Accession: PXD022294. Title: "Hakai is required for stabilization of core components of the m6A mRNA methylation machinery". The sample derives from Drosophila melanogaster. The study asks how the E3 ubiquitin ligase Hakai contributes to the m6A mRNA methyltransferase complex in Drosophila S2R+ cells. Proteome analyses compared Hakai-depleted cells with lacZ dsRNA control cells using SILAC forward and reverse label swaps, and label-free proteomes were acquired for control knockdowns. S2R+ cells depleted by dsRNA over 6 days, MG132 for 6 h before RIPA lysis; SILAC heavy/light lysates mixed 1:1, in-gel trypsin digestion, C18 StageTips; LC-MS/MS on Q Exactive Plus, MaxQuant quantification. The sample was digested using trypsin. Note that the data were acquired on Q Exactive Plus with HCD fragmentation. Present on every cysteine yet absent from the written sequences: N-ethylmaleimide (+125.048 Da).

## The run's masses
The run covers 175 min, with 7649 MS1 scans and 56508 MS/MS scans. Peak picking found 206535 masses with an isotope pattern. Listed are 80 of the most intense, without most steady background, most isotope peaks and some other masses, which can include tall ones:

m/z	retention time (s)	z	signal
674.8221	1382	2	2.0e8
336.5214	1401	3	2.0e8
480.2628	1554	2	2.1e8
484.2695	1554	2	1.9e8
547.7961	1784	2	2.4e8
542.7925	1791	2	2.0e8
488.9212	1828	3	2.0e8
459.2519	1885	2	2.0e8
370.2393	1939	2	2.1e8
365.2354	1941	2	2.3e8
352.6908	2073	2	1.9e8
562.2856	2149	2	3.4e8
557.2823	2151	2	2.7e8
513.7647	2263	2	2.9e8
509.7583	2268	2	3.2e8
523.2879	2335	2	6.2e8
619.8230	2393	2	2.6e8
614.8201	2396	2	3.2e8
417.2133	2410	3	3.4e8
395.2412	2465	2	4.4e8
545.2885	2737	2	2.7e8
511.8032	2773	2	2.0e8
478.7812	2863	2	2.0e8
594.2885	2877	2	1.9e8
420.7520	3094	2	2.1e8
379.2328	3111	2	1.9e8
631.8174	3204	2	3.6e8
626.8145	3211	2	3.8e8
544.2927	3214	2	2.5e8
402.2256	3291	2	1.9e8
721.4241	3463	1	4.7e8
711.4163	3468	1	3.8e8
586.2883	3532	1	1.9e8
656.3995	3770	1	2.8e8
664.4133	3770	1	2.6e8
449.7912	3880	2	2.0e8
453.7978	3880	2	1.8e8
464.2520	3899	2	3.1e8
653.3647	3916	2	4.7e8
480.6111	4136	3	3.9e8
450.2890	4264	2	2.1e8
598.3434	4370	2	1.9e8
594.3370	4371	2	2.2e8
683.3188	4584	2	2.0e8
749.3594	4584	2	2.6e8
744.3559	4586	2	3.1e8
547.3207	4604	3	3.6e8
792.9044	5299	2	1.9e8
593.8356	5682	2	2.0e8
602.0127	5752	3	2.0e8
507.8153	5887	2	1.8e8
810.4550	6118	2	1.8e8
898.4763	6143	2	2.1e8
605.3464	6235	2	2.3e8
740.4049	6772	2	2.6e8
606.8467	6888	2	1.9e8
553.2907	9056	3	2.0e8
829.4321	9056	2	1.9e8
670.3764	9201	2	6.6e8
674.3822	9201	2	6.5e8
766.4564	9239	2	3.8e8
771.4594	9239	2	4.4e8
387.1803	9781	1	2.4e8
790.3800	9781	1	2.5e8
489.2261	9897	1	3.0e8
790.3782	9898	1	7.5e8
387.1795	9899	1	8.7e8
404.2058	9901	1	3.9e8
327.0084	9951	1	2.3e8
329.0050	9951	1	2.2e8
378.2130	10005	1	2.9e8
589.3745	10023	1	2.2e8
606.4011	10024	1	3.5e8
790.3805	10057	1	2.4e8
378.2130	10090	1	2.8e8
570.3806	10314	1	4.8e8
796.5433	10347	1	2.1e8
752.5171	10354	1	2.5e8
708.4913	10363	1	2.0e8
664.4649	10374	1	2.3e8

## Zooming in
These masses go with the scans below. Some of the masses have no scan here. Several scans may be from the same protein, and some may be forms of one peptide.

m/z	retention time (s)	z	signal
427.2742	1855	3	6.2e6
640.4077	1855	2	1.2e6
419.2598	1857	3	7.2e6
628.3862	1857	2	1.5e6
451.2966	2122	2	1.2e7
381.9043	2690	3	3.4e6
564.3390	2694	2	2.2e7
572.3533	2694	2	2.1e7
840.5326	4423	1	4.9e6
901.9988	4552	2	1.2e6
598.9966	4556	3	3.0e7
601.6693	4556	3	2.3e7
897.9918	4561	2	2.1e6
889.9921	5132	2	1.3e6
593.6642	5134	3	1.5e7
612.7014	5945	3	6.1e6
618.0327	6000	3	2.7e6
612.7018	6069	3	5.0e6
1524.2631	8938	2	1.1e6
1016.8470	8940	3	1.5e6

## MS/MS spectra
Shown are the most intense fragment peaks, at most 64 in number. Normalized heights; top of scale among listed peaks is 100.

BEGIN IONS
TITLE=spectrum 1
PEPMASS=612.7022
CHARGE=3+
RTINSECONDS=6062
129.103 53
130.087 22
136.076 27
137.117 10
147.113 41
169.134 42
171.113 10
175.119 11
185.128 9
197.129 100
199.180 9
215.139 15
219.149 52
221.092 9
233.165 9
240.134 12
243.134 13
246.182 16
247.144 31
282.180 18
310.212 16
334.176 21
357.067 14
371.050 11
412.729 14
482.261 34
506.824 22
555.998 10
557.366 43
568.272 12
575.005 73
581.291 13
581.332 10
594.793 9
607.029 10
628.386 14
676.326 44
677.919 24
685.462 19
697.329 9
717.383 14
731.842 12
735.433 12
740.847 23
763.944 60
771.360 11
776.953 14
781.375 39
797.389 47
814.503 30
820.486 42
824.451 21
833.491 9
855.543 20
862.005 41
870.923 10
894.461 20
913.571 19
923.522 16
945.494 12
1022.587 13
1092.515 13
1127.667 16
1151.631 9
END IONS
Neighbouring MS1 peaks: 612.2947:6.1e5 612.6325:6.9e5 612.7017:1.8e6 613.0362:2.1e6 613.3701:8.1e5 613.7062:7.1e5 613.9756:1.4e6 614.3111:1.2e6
Candidates: unidentified

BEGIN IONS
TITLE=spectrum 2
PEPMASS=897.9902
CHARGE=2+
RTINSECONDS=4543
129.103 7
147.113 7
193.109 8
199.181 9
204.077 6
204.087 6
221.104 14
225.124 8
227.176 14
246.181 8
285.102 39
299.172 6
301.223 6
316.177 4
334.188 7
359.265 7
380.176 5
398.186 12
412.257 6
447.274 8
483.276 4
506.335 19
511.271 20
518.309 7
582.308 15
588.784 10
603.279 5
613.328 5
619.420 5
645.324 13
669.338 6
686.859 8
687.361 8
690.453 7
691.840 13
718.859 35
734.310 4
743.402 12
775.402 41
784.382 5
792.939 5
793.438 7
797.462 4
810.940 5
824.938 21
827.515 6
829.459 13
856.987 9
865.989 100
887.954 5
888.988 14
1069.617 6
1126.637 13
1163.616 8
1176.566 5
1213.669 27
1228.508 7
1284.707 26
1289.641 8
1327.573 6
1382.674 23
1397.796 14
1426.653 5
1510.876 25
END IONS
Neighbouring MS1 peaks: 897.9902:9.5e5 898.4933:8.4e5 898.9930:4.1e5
Candidates:
1. HM[Oxidation]LLASGGGQHAIFLVK (99%)
Fragment ions:
147.113  y1 +K
246.181  y2 +V
359.265  y3 +L
506.335  y4 +F
619.420  y5 +I
690.453  y6 +A
827.515  y7 +H
1069.617  y10 +GGQ
1126.637  y11 +G
1213.669  y12 +S
1284.707  y13 +A
1397.796  y14 +L
1510.876  y15 +L
829.459  y16 2+ +M[Oxidation]
285.102  b2 +HM[Oxidation]
398.186  b3 +L
511.271  b4 +L
582.308  b5 +A
669.338  b6 +S
1176.566  b12
588.784  b12 2+
1289.641  b13 +I
645.324  b13 2+
718.859  b14 2+ +F
775.402  b15 2+ +L
824.938  b16 2+ +V
129.103  y1-H2O
797.462  y16-CH4SO 2+
221.104  b2-CH4SO
334.188  b3-CH4SO
380.176  b3-H2O
447.274  b4-CH4SO
518.309  b5-CH4SO
483.276  a4
865.989  precursor-CH4SO 2+
888.988  precursor-H2O 2+
199.181  int LL-CO
227.176  int LL

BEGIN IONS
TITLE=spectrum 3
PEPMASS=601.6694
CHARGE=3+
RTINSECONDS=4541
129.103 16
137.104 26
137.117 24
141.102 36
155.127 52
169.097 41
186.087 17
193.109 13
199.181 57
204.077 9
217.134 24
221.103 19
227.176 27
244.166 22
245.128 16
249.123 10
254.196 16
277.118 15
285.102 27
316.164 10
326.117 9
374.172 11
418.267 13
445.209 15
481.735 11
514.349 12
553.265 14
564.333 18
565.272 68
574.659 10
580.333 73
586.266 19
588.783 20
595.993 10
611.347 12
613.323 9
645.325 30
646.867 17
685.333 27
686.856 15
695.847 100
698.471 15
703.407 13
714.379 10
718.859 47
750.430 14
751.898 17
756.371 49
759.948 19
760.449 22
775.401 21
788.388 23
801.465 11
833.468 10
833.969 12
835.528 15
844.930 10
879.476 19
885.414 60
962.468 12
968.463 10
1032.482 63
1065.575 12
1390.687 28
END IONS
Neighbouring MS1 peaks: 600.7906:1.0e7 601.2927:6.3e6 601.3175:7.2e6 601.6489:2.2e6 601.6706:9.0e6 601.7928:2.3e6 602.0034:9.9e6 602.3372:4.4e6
Against scan 2, the neutral mass is about 8.02 Da heavier. Recurring here: scan 2's b2, b12 2+, b13 2+, b14 2+ and b15 2+. Shifted by that mass, divided by the ion's charge: scan 2's y2 to 254.196, y4 to 514.349, y6 to 698.471, y7 to 835.528, y16 2+ to 833.468.
Candidates:
1. HM[Oxidation]LLASGGGQHAIFLVK[Label:13C(6)15N(2)] (99%)
Fragment ions:
155.127  y1 +K[Label:13C(6)15N(2)]
254.196  y2 +V
514.349  y4 +FL
698.471  y6 +AI
835.528  y7 +H
418.267  y7 2+
611.347  y12 2+
646.867  y13 2+ +A
703.407  y14 2+ +L
759.948  y15 2+ +L
833.468  y16 2+ +M[Oxidation]
285.102  b2 +HM[Oxidation]
968.463  b10
553.265  b11 2+ +H
588.783  b12 2+ +A
645.325  b13 2+ +I
718.859  b14 2+ +F
775.401  b15 2+ +L
137.117  y1-H2O
801.465  y16-CH4SO 2+
221.103  b2-CH4SO
580.333  precursor-CH4SO 3+
595.993  precursor-NH3 3+
760.449  y15 2+ 13C
833.969  y16 2+ 13C

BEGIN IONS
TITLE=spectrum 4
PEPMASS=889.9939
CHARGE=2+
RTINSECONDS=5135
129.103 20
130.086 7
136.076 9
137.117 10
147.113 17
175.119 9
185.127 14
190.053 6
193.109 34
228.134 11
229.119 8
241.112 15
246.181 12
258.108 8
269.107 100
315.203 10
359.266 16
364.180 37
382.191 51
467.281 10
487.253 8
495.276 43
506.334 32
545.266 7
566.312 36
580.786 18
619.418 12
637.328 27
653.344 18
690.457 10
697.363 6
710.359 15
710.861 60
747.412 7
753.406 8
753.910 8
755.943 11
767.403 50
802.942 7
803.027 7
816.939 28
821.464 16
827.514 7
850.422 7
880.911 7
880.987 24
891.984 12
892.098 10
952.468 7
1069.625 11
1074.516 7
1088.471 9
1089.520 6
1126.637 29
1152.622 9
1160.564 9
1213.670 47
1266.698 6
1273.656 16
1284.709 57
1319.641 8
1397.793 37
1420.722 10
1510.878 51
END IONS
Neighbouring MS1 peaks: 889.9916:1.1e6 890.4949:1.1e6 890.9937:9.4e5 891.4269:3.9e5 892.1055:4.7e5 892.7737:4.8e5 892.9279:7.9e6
Compared with scan 2, the neutral mass is about 15.99 Da lighter. The peaks in common include scan 2's y6, y7, y10, y11, y12, y13, y14 and y15. Shifted by that mass: that scan's b2 to 269.107, b3 to 382.191, b4 to 495.276, b5 to 566.312, b6 to 653.344.
Candidates:
1. HMLLASGGGQHAIFLVK (99%)
Fragment ions:
147.113  y1 +K
246.181  y2 +V
359.266  y3 +L
506.334  y4 +F
619.418  y5 +I
690.457  y6 +A
827.514  y7 +H
1069.625  y10 +GGQ
1126.637  y11 +G
1213.670  y12 +S
1284.709  y13 +A
1397.793  y14 +L
1510.878  y15 +L
755.943  y15 2+
821.464  y16 2+ +M
269.107  b2 +HM
382.191  b3 +L
495.276  b4 +L
566.312  b5 +A
653.344  b6 +S
952.468  b10
1089.520  b11 +H
545.266  b11 2+
1160.564  b12 +A
580.786  b12 2+
1273.656  b13 +I
637.328  b13 2+
1420.722  b14 +F
710.861  b14 2+
767.403  b15 2+ +L
816.939  b16 2+ +V
129.103  y1-H2O
130.086  y1-NH3
1266.698  y13-H2O
364.180  b3-H2O
241.112  a2
467.281  a4
880.987  precursor-H2O 2+
185.127  int LA

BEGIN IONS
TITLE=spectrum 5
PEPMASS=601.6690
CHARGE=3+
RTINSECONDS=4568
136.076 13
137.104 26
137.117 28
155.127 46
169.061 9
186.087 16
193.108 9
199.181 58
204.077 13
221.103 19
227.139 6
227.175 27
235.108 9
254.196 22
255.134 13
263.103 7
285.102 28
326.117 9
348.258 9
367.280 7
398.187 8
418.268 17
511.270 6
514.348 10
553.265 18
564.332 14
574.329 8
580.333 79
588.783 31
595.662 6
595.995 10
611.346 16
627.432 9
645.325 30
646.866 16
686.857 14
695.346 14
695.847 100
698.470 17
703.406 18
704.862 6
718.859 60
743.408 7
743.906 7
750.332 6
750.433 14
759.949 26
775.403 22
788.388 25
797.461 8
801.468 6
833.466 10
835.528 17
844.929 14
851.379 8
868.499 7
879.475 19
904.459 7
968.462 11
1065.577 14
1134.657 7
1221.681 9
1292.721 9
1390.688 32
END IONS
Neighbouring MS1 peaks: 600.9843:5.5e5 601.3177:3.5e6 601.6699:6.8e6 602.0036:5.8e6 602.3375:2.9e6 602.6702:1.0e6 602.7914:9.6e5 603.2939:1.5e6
Same precursor as scan 3 and at about the same time. Recurring here: that scan's y6, y7, y7 2+, y12 2+, y13 2+, y14 2+, y15 2+ and y16 2+.
Candidates:
1. HM[Oxidation]LLASGGGQHAIFLVK[Label:13C(6)15N(2)] (99%)
Fragment ions:
155.127  y1 +K[Label:13C(6)15N(2)]
254.196  y2 +V
367.280  y3 +L
514.348  y4 +F
627.432  y5 +I
698.470  y6 +A
835.528  y7 +H
418.268  y7 2+
1134.657  y11
1221.681  y12 +S
611.346  y12 2+
1292.721  y13 +A
646.866  y13 2+
703.406  y14 2+ +L
759.949  y15 2+ +L
833.466  y16 2+ +M[Oxidation]
285.102  b2 +HM[Oxidation]
398.187  b3 +L
511.270  b4 +L
968.462  b10
553.265  b11 2+ +H
588.783  b12 2+ +A
645.325  b13 2+ +I
718.859  b14 2+ +F
775.403  b15 2+ +L
137.117  y1-H2O
801.468  y16-CH4SO 2+
221.103  b2-CH4SO
904.459  b10-CH4SO
580.333  precursor-CH4SO 3+
595.662  precursor-H2O 3+
595.995  precursor-NH3 3+
186.087  int GQ
199.181  int LL-CO
227.175  int LL

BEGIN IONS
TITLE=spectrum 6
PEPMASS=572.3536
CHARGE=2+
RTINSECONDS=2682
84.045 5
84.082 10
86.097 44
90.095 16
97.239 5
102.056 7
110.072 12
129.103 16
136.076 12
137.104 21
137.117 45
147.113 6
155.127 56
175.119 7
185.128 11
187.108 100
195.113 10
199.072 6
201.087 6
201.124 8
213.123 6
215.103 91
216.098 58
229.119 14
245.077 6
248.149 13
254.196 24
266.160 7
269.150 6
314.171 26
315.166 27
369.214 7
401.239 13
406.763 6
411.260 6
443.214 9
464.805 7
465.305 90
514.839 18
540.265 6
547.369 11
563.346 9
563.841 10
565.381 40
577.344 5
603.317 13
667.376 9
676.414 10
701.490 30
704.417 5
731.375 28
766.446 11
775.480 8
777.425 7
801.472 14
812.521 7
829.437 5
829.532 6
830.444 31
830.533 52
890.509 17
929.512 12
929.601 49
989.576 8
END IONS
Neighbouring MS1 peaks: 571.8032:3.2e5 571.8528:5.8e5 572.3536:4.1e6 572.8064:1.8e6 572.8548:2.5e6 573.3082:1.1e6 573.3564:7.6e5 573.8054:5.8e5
Candidates:
1. DVVEK[Label:13C(6)15N(2)]PTIVK[Label:13C(6)15N(2)] (99%)
Fragment ions:
155.127  y1 +K[Label:13C(6)15N(2)]
254.196  y2 +V
565.381  y5 +PTI
701.490  y6 +K[Label:13C(6)15N(2)]
830.533  y7 +E
929.601  y8 +V
465.305  y8 2+
514.839  y9 2+ +V
215.103  b2 +DV
314.171  b3 +V
443.214  b4 +E
777.425  b7 +K[Label:13C(6)15N(2)]PT
890.509  b8 +I
989.576  b9 +V
137.117  y1-H2O
547.369  y5-H2O
812.521  y7-H2O
406.763  y7-H2O 2+
187.108  a2
563.346  precursor-H2O 2+
563.841  precursor-NH3 2+
201.124  int VE-CO
229.119  int VE
248.149  int EK[Label:13C(6)15N(2)]-H2O
266.160  int EK[Label:13C(6)15N(2)]
411.260  int PTIV
84.045  E-H2O immonium
86.097  L/I immonium
102.056  E immonium

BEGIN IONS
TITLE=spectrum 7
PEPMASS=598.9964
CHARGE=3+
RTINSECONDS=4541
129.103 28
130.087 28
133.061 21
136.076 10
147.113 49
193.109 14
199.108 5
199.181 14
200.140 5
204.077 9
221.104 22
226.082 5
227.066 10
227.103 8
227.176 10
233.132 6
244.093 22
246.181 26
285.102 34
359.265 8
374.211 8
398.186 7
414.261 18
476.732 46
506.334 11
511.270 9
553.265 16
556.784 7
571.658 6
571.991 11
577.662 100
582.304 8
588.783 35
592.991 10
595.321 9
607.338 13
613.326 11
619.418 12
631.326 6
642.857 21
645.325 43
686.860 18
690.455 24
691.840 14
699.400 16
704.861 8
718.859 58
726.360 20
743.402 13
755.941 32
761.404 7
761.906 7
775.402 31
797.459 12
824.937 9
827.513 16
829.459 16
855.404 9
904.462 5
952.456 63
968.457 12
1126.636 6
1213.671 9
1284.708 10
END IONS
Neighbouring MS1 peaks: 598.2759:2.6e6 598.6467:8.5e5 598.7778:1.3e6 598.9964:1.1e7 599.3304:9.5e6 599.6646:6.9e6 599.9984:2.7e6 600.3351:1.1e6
The same neutral mass as scan 2, at another charge and at about the same time. Recurring here: scan 2's y4, y5, y6, y7, y11, y12, y13 and y16 2+.
Candidates:
1. HM[Oxidation]LLASGGGQHAIFLVK (99%)
Fragment ions:
147.113  y1 +K
246.181  y2 +V
359.265  y3 +L
506.334  y4 +F
619.418  y5 +I
690.455  y6 +A
827.513  y7 +H
414.261  y7 2+
1126.636  y11
1213.671  y12 +S
607.338  y12 2+
1284.708  y13 +A
642.857  y13 2+
699.400  y14 2+ +L
755.941  y15 2+ +L
829.459  y16 2+ +M[Oxidation]
285.102  b2 +HM[Oxidation]
398.186  b3 +L
511.270  b4 +L
582.304  b5 +A
726.360  b7 +SG
968.457  b10 +GGQ
553.265  b11 2+ +H
588.783  b12 2+ +A
645.325  b13 2+ +I
718.859  b14 2+ +F
775.402  b15 2+ +L
824.937  b16 2+ +V
129.103  y1-H2O
130.087  y1-NH3
797.459  y16-CH4SO 2+
221.104  b2-CH4SO
904.462  b10-CH4SO
577.662  precursor-CH4SO 3+
592.991  precursor-H2O 3+
199.181  int LL-CO
227.176  int LL
374.211  int M[Oxidation]LL

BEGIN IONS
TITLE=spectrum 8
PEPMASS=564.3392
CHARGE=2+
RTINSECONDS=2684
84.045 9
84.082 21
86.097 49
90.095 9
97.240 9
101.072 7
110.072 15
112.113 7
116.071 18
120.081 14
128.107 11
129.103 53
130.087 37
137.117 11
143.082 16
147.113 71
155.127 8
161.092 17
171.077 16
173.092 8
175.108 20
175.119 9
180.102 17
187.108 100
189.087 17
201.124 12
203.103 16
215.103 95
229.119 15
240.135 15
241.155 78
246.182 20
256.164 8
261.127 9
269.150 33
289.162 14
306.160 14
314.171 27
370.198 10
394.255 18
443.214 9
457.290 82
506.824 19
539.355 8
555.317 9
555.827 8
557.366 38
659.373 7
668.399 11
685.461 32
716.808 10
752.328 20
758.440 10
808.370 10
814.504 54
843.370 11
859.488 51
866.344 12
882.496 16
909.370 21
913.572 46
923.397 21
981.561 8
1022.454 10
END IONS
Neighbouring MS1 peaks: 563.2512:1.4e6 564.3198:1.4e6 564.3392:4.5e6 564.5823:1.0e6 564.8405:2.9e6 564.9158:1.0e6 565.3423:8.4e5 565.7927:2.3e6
Compared with scan 6, this peptide measures about 16.03 Da lighter. The peaks in common include that scan's b2, b3 and b4. Moved by the same mass, divided by the ion's charge: scan 6's y6 to 685.461, y7 to 814.504, y8 to 913.572, y8 2+ to 457.290, y9 2+ to 506.824.
Candidates:
1. DVVEKPTIVK (99%)
Fragment ions:
147.113  y1 +K
246.182  y2 +V
557.366  y5 +PTI
685.461  y6 +K
814.504  y7 +E
913.572  y8 +V
457.290  y8 2+
506.824  y9 2+ +V
215.103  b2 +DV
314.171  b3 +V
443.214  b4 +E
882.496  b8
981.561  b9 +V
129.103  y1-H2O
130.087  y1-NH3
539.355  y5-H2O
187.108  a2
555.827  precursor-NH3 2+
201.124  int VE-CO
229.119  int VE
84.045  E-H2O immonium
84.082  K-NH3 immonium
86.097  L/I immonium

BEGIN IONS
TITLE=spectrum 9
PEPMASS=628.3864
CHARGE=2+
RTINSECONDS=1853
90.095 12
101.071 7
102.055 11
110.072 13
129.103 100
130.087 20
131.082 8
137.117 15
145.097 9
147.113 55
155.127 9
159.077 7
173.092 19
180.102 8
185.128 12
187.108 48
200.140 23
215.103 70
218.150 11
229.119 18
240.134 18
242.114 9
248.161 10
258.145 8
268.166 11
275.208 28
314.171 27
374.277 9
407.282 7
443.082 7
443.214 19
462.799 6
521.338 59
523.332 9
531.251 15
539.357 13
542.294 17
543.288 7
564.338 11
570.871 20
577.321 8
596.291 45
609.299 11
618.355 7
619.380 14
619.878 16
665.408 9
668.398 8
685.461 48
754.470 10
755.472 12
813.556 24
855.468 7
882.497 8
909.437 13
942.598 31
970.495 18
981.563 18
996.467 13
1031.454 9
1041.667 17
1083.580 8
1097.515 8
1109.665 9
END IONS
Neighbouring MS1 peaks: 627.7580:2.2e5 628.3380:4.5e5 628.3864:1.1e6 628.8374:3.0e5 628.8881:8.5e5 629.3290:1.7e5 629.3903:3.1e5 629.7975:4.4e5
Compared with scan 8, this peptide measures about 128.09 Da heavier. Recurring here: scan 8's b2, b3, b4, b8, b9 and y1. Moved by the same mass: scan 8's y2 to 374.277 (y3 here), y5 to 685.461 (y6 here), y6 to 813.556 (y7 here), y7 to 942.598 (y8 here), y8 to 1041.667 (y9 here).
Candidates:
1. DVVEKPTIVKK (99%)
Fragment ions:
147.113  y1 +K
275.208  y2 +K
374.277  y3 +V
685.461  y6 +PTI
813.556  y7 +K
407.282  y7 2+
942.598  y8 +E
1041.667  y9 +V
521.338  y9 2+
570.871  y10 2+ +V
215.103  b2 +DV
314.171  b3 +V
443.214  b4 +E
882.497  b8
981.563  b9 +V
1109.665  b10 +K
129.103  y1-H2O
130.087  y1-NH3
462.799  y8-H2O 2+
187.108  a2
619.380  precursor-H2O 2+
619.878  precursor-NH3 2+
229.119  int VE
240.134  int EK-H2O
258.145  int EK
539.357  int PTIVK
102.055  E immonium
Looks chimeric with: ASTSSNMSEITK, 2+, precursor 628.30. Ions: b2 159.077, y2 248.161, y5 577.321, y8 909.437, y9 996.467, y10 1097.515

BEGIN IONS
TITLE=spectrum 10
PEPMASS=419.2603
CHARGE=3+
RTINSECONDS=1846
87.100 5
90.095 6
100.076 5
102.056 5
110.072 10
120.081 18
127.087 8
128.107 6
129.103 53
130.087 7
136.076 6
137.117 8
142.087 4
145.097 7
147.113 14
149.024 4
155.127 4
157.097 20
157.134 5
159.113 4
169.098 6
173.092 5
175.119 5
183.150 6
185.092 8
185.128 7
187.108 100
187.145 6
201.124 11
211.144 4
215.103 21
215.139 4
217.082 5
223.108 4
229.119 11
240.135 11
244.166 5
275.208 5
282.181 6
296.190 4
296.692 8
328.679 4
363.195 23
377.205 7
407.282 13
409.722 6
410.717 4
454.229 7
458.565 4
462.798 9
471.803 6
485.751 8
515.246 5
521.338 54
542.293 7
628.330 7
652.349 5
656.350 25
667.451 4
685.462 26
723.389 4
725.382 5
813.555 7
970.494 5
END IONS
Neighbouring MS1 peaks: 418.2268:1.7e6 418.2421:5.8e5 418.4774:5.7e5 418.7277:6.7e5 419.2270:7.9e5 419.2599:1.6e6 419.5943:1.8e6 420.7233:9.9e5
The same neutral mass as scan 9, in a different charge state and at about the same time. Recurring here: scan 9's b2, y1, y2, y6, y7, y7 2+ and y9 2+.
Candidates:
1. DVVEKPTIVKK (99%)
Fragment ions:
147.113  y1 +K
275.208  y2 +K
685.462  y6
813.555  y7 +K
407.282  y7 2+
471.803  y8 2+ +E
521.338  y9 2+ +V
215.103  b2 +DV
129.103  y1-H2O
130.087  y1-NH3
667.451  y6-H2O
462.798  y8-H2O 2+
187.108  a2
102.056  E immonium

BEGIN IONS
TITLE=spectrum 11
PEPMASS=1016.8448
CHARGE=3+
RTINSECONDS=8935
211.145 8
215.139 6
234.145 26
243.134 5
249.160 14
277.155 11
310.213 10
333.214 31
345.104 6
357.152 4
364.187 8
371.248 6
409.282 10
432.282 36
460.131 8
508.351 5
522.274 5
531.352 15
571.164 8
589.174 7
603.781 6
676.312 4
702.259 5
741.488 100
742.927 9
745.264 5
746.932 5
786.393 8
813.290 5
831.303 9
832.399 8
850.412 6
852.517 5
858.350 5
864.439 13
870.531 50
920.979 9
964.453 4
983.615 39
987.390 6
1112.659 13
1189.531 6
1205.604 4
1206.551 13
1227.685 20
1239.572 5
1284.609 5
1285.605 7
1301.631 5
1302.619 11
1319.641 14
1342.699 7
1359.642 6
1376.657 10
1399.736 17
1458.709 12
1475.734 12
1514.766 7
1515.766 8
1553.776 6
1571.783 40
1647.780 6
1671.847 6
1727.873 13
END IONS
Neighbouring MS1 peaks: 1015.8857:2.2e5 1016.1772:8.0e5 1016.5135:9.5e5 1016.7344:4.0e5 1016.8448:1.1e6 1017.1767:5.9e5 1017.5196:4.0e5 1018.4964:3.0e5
Candidates:
1. LYSWGSGVNNQLGVGDGDDELEPIVVVSK isolated at M+2 (99%)
Fragment ions:
234.145  y2 +SK
333.214  y3 +V
432.282  y4 +V
531.352  y5 +V
741.488  y7 +PI
371.248  y7 2+
870.531  y8 +E
983.615  y9 +L
1112.659  y10 +E
1227.685  y11 +D
1399.736  y13 +GD
1514.766  y14 +D
1571.783  y15 +G
786.393  y15 2+
1727.873  y17 +GV
864.439  y17 2+
920.979  y18 2+ +L
277.155  b2 +LY
364.187  b3 +S
850.412  b8
964.453  b9 +N
1206.551  b11 +NQ
1319.641  b12 +L
1376.657  b13 +G
1475.734  b14 +V
1647.780  b16 +GD
852.517  y8-H2O
1553.776  y15-H2O
676.312  b6-H2O
832.399  b8-H2O
1189.531  b11-NH3
1301.631  b12-H2O
1302.619  b12-NH3
1359.642  b13-NH3
1458.709  b14-NH3
249.160  a2
211.145  int PI
215.139  int EL-CO
243.134  int EL
310.213  int PIV
345.104  int GDGD
357.152  int NNQ
409.282  int PIVV
508.351  int PIVVV
1515.766  y14 13C

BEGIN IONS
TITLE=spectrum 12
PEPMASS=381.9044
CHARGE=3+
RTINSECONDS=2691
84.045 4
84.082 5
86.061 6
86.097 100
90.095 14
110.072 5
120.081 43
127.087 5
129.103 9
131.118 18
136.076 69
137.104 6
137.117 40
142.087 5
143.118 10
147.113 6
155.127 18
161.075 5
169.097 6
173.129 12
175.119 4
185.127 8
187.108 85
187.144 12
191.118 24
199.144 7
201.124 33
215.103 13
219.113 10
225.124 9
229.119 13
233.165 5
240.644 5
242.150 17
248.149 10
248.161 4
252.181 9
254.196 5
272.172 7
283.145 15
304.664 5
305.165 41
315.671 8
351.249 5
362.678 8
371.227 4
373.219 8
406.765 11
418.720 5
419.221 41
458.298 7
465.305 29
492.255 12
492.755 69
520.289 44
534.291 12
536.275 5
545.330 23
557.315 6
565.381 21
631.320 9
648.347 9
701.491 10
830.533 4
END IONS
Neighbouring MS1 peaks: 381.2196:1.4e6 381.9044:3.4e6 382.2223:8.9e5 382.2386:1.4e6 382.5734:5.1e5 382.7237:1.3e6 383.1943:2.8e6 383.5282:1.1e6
Same neutral mass as scan 6, in a different charge state and at about the same time. Recurring here: scan 6's b2, y1, y2, y5, y6, y7 and y8 2+.
Candidates:
1. DVVEK[Label:13C(6)15N(2)]PTIVK[Label:13C(6)15N(2)] (85%)
Fragment ions:
155.127  y1 +K[Label:13C(6)15N(2)]
254.196  y2 +V
565.381  y5 +PTI
701.491  y6 +K[Label:13C(6)15N(2)]
351.249  y6 2+
830.533  y7 +E
465.305  y8 2+ +V
215.103  b2 +DV
137.117  y1-H2O
406.765  y7-H2O 2+
187.108  a2
84.045  E-H2O immonium
86.097  L/I immonium

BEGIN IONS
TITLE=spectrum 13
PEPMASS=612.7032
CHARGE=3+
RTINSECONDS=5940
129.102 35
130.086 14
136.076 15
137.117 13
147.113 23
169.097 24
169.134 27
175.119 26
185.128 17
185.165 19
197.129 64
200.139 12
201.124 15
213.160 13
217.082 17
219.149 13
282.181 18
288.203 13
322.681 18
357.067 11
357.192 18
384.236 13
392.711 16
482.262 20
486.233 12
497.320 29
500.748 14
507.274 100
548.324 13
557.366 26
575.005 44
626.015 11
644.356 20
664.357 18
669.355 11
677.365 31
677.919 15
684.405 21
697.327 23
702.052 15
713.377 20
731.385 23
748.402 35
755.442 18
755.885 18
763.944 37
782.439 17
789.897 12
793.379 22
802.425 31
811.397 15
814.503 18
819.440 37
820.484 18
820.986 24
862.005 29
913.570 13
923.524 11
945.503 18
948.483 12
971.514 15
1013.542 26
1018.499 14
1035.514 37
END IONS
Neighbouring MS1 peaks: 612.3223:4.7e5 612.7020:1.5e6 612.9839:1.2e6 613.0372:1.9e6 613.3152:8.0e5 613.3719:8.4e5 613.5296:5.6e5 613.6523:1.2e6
Candidates:
1. [Delta:H(2)C(2)]-LGLGDVKDVVEKPTIVK (30%)
Fragment ions:
147.113  y1 +K
557.366  y5
814.503  y7 +EK
913.570  y8 +V
677.919  y12 2+
763.944  y14 2+ +GD
820.484  y15 2+ +L
197.129  b2 +[Delta:H(2)C(2)]-LG
482.262  b5 +LGD
923.524  b9
129.102  y1-H2O
130.086  y1-NH3
169.134  a2
820.986  y15 2+ 13C

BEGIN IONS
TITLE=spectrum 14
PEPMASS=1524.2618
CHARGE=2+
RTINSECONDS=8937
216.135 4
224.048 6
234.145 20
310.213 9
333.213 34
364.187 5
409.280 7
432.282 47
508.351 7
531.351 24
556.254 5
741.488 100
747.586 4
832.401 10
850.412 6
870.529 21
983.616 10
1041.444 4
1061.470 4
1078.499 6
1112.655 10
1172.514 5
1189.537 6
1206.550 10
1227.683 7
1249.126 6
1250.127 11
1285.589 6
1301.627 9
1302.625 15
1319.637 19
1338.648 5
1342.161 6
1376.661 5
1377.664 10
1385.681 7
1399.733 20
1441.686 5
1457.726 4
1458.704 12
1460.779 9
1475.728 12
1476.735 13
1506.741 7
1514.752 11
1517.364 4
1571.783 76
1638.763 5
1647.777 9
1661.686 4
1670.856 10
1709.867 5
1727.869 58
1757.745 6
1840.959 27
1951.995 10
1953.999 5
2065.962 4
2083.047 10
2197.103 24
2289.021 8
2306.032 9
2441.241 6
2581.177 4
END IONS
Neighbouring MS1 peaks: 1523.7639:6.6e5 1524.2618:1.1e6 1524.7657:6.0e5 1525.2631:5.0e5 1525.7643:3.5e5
Candidates:
1. LYSWGSGVNNQLGVGDGDDELEPIVVVSK isolated at M+1 (99%)
Fragment ions:
234.145  y2 +SK
333.213  y3 +V
432.282  y4 +V
531.351  y5 +V
741.488  y7 +PI
870.529  y8 +E
983.616  y9 +L
1112.655  y10 +E
1227.683  y11 +D
1399.733  y13 +GD
1514.752  y14 +D
1571.783  y15 +G
1670.856  y16 +V
1727.869  y17 +G
1840.959  y18 +L
2083.047  y20 +NQ
2197.103  y21 +N
1249.126  y25 2+
1342.161  y26 2+ +W
1385.681  y27 2+ +S
364.187  b3 +LYS
850.412  b8
1078.499  b10 +NN
1206.550  b11 +Q
1319.637  b12 +L
1376.661  b13 +G
1475.728  b14 +V
1647.777  b16 +GD
2306.032  b22
216.135  y2-H2O
1709.867  y17-H2O
1951.995  y19-NH3
832.401  b8-H2O
1061.470  b10-NH3
1189.537  b11-NH3
1301.627  b12-H2O
1457.726  b14-H2O
1458.704  b14-NH3
310.213  int PIV
409.280  int PIVV
508.351  int PIVVV
1302.625  b12-H2O 13C
1377.664  b13 13C
1476.735  b14 13C

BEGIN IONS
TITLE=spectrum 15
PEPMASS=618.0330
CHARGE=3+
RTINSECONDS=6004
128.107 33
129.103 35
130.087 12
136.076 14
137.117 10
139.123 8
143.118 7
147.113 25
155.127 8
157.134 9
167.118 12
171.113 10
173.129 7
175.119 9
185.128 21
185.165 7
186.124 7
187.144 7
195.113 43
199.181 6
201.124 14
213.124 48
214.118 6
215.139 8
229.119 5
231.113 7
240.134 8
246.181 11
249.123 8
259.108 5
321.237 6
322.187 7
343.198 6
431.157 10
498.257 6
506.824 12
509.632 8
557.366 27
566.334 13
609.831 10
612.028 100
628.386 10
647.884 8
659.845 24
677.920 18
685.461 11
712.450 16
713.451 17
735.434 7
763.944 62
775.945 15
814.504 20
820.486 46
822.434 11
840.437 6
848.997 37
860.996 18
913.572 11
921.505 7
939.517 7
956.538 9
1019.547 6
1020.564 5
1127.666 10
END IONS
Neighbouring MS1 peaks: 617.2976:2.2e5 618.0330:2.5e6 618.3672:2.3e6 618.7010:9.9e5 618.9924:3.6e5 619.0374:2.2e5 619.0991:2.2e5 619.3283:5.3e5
Compared with scan 8, this peptide measures about 724.41 Da heavier. The peaks in common include scan 8's y1, y2, y5, y6, y7, y8 and y9 2+. Moved by the same mass: scan 8's b2 to 939.517 (b9 here).
Candidates:
1. [Acetyl]-LGLGDVKDVVEKPTIVK (80%)
Fragment ions:
147.113  y1 +K
246.181  y2 +V
557.366  y5 +PTI
685.461  y6 +K
814.504  y7 +E
913.572  y8 +V
506.824  y9 2+ +V
1127.666  y10 +D
628.386  y11 2+ +K
677.920  y12 2+ +V
735.434  y13 2+ +D
763.944  y14 2+ +G
509.632  y14 3+
820.486  y15 2+ +L
848.997  y16 2+ +G
566.334  y16 3+
213.124  b2 +[Acetyl]-LG
498.257  b5 +LGD
939.517  b9
129.103  y1-H2O
130.087  y1-NH3
195.113  b2-H2O
822.434  b8-H2O
921.505  b9-H2O
1020.564  b10-H2O
128.107  a1
185.128  a2
612.028  precursor-H2O 3+
143.118  int GL-CO
171.113  int GL
187.144  int TI-CO
201.124  int VE-CO
215.139  int TI
229.119  int VE
343.198  int DVK

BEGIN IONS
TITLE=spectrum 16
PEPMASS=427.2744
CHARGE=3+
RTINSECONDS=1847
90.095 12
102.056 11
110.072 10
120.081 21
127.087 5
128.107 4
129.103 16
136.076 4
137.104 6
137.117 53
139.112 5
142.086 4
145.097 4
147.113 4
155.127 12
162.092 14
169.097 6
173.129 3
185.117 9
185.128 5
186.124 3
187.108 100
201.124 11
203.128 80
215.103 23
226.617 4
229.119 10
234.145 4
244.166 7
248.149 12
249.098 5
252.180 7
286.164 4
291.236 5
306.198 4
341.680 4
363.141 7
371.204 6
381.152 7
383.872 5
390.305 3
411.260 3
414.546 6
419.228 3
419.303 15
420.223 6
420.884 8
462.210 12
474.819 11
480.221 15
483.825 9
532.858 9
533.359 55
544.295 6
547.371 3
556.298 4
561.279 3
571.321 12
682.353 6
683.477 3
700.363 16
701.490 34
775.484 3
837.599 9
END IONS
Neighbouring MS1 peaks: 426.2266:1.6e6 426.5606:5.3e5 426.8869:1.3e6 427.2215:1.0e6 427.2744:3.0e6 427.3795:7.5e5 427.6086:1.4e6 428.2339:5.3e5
Compared with scan 10, the neutral mass is about 24.04 Da heavier. Recurring here: scan 10's b2. Shifted by that mass, divided by the ion's charge: that scan's y7 to 837.599, y7 2+ to 419.303, y8 2+ to 483.825, y9 2+ to 533.359.
Candidates:
1. DVVEK[Label:13C(6)15N(2)]PTIVK[Label:13C(6)15N(2)]K[Label:13C(6)15N(2)] (99%)
Fragment ions:
155.127  y1 +K[Label:13C(6)15N(2)]
291.236  y2 +K[Label:13C(6)15N(2)]
390.305  y3 +V
701.490  y6 +PTI
837.599  y7 +K[Label:13C(6)15N(2)]
419.303  y7 2+
483.825  y8 2+ +E
533.359  y9 2+ +V
215.103  b2 +DV
137.117  y1-H2O
683.477  y6-H2O
474.819  y8-H2O 2+
187.108  a2
411.260  int PTIV
547.371  int PTIVK[Label:13C(6)15N(2)]
102.056  E immonium

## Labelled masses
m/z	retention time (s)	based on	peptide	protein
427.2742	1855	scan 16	DVVEK[Label:13C(6)15N(2)]PTIVK[Label:13C(6)15N(2)]K[Label:13C(6)15N(2)]	Rcc1
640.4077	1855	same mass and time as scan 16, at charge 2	DVVEK[Label:13C(6)15N(2)]PTIVK[Label:13C(6)15N(2)]K[Label:13C(6)15N(2)]	Rcc1
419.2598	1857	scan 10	DVVEKPTIVKK	Rcc1
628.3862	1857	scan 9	DVVEKPTIVKK	Rcc1
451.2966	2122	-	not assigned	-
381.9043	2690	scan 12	DVVEK[Label:13C(6)15N(2)]PTIVK[Label:13C(6)15N(2)]	Rcc1
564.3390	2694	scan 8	DVVEKPTIVK	Rcc1
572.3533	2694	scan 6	DVVEK[Label:13C(6)15N(2)]PTIVK[Label:13C(6)15N(2)]	Rcc1
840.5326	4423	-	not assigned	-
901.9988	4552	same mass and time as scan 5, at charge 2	HM[Oxidation]LLASGGGQHAIFLVK[Label:13C(6)15N(2)]	Rcc1
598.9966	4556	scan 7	HM[Oxidation]LLASGGGQHAIFLVK	Rcc1
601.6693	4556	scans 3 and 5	HM[Oxidation]LLASGGGQHAIFLVK[Label:13C(6)15N(2)]	Rcc1
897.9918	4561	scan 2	HM[Oxidation]LLASGGGQHAIFLVK	Rcc1
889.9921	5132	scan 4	HMLLASGGGQHAIFLVK	Rcc1
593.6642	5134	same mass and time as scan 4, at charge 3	HMLLASGGGQHAIFLVK	Rcc1
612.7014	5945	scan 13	[Delta:H(2)C(2)]-LGLGDVKDVVEKPTIVK (only a guess)	Rcc1, if the peptide is right
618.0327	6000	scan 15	[Acetyl]-LGLGDVKDVVEKPTIVK (uncertain)	Rcc1, if the peptide is right
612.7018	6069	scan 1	not assigned	-
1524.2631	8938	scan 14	LYSWGSGVNNQLGVGDGDDELEPIVVVSK isolated at M+1	Rcc1
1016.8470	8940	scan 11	LYSWGSGVNNQLGVGDGDDELEPIVVVSK isolated at M+2	Rcc1

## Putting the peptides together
- Scans 2, 3, 4, 5, 6, 7, 8, 9, 10, 11, 12, 14 and 16: 4 peptides of Regulator of chromosome condensation (Rcc1, P25171). These scans cover residues 332-342, 366-394 and 400-416 of its 547 residues. Scans 13 and 15 may belong here too.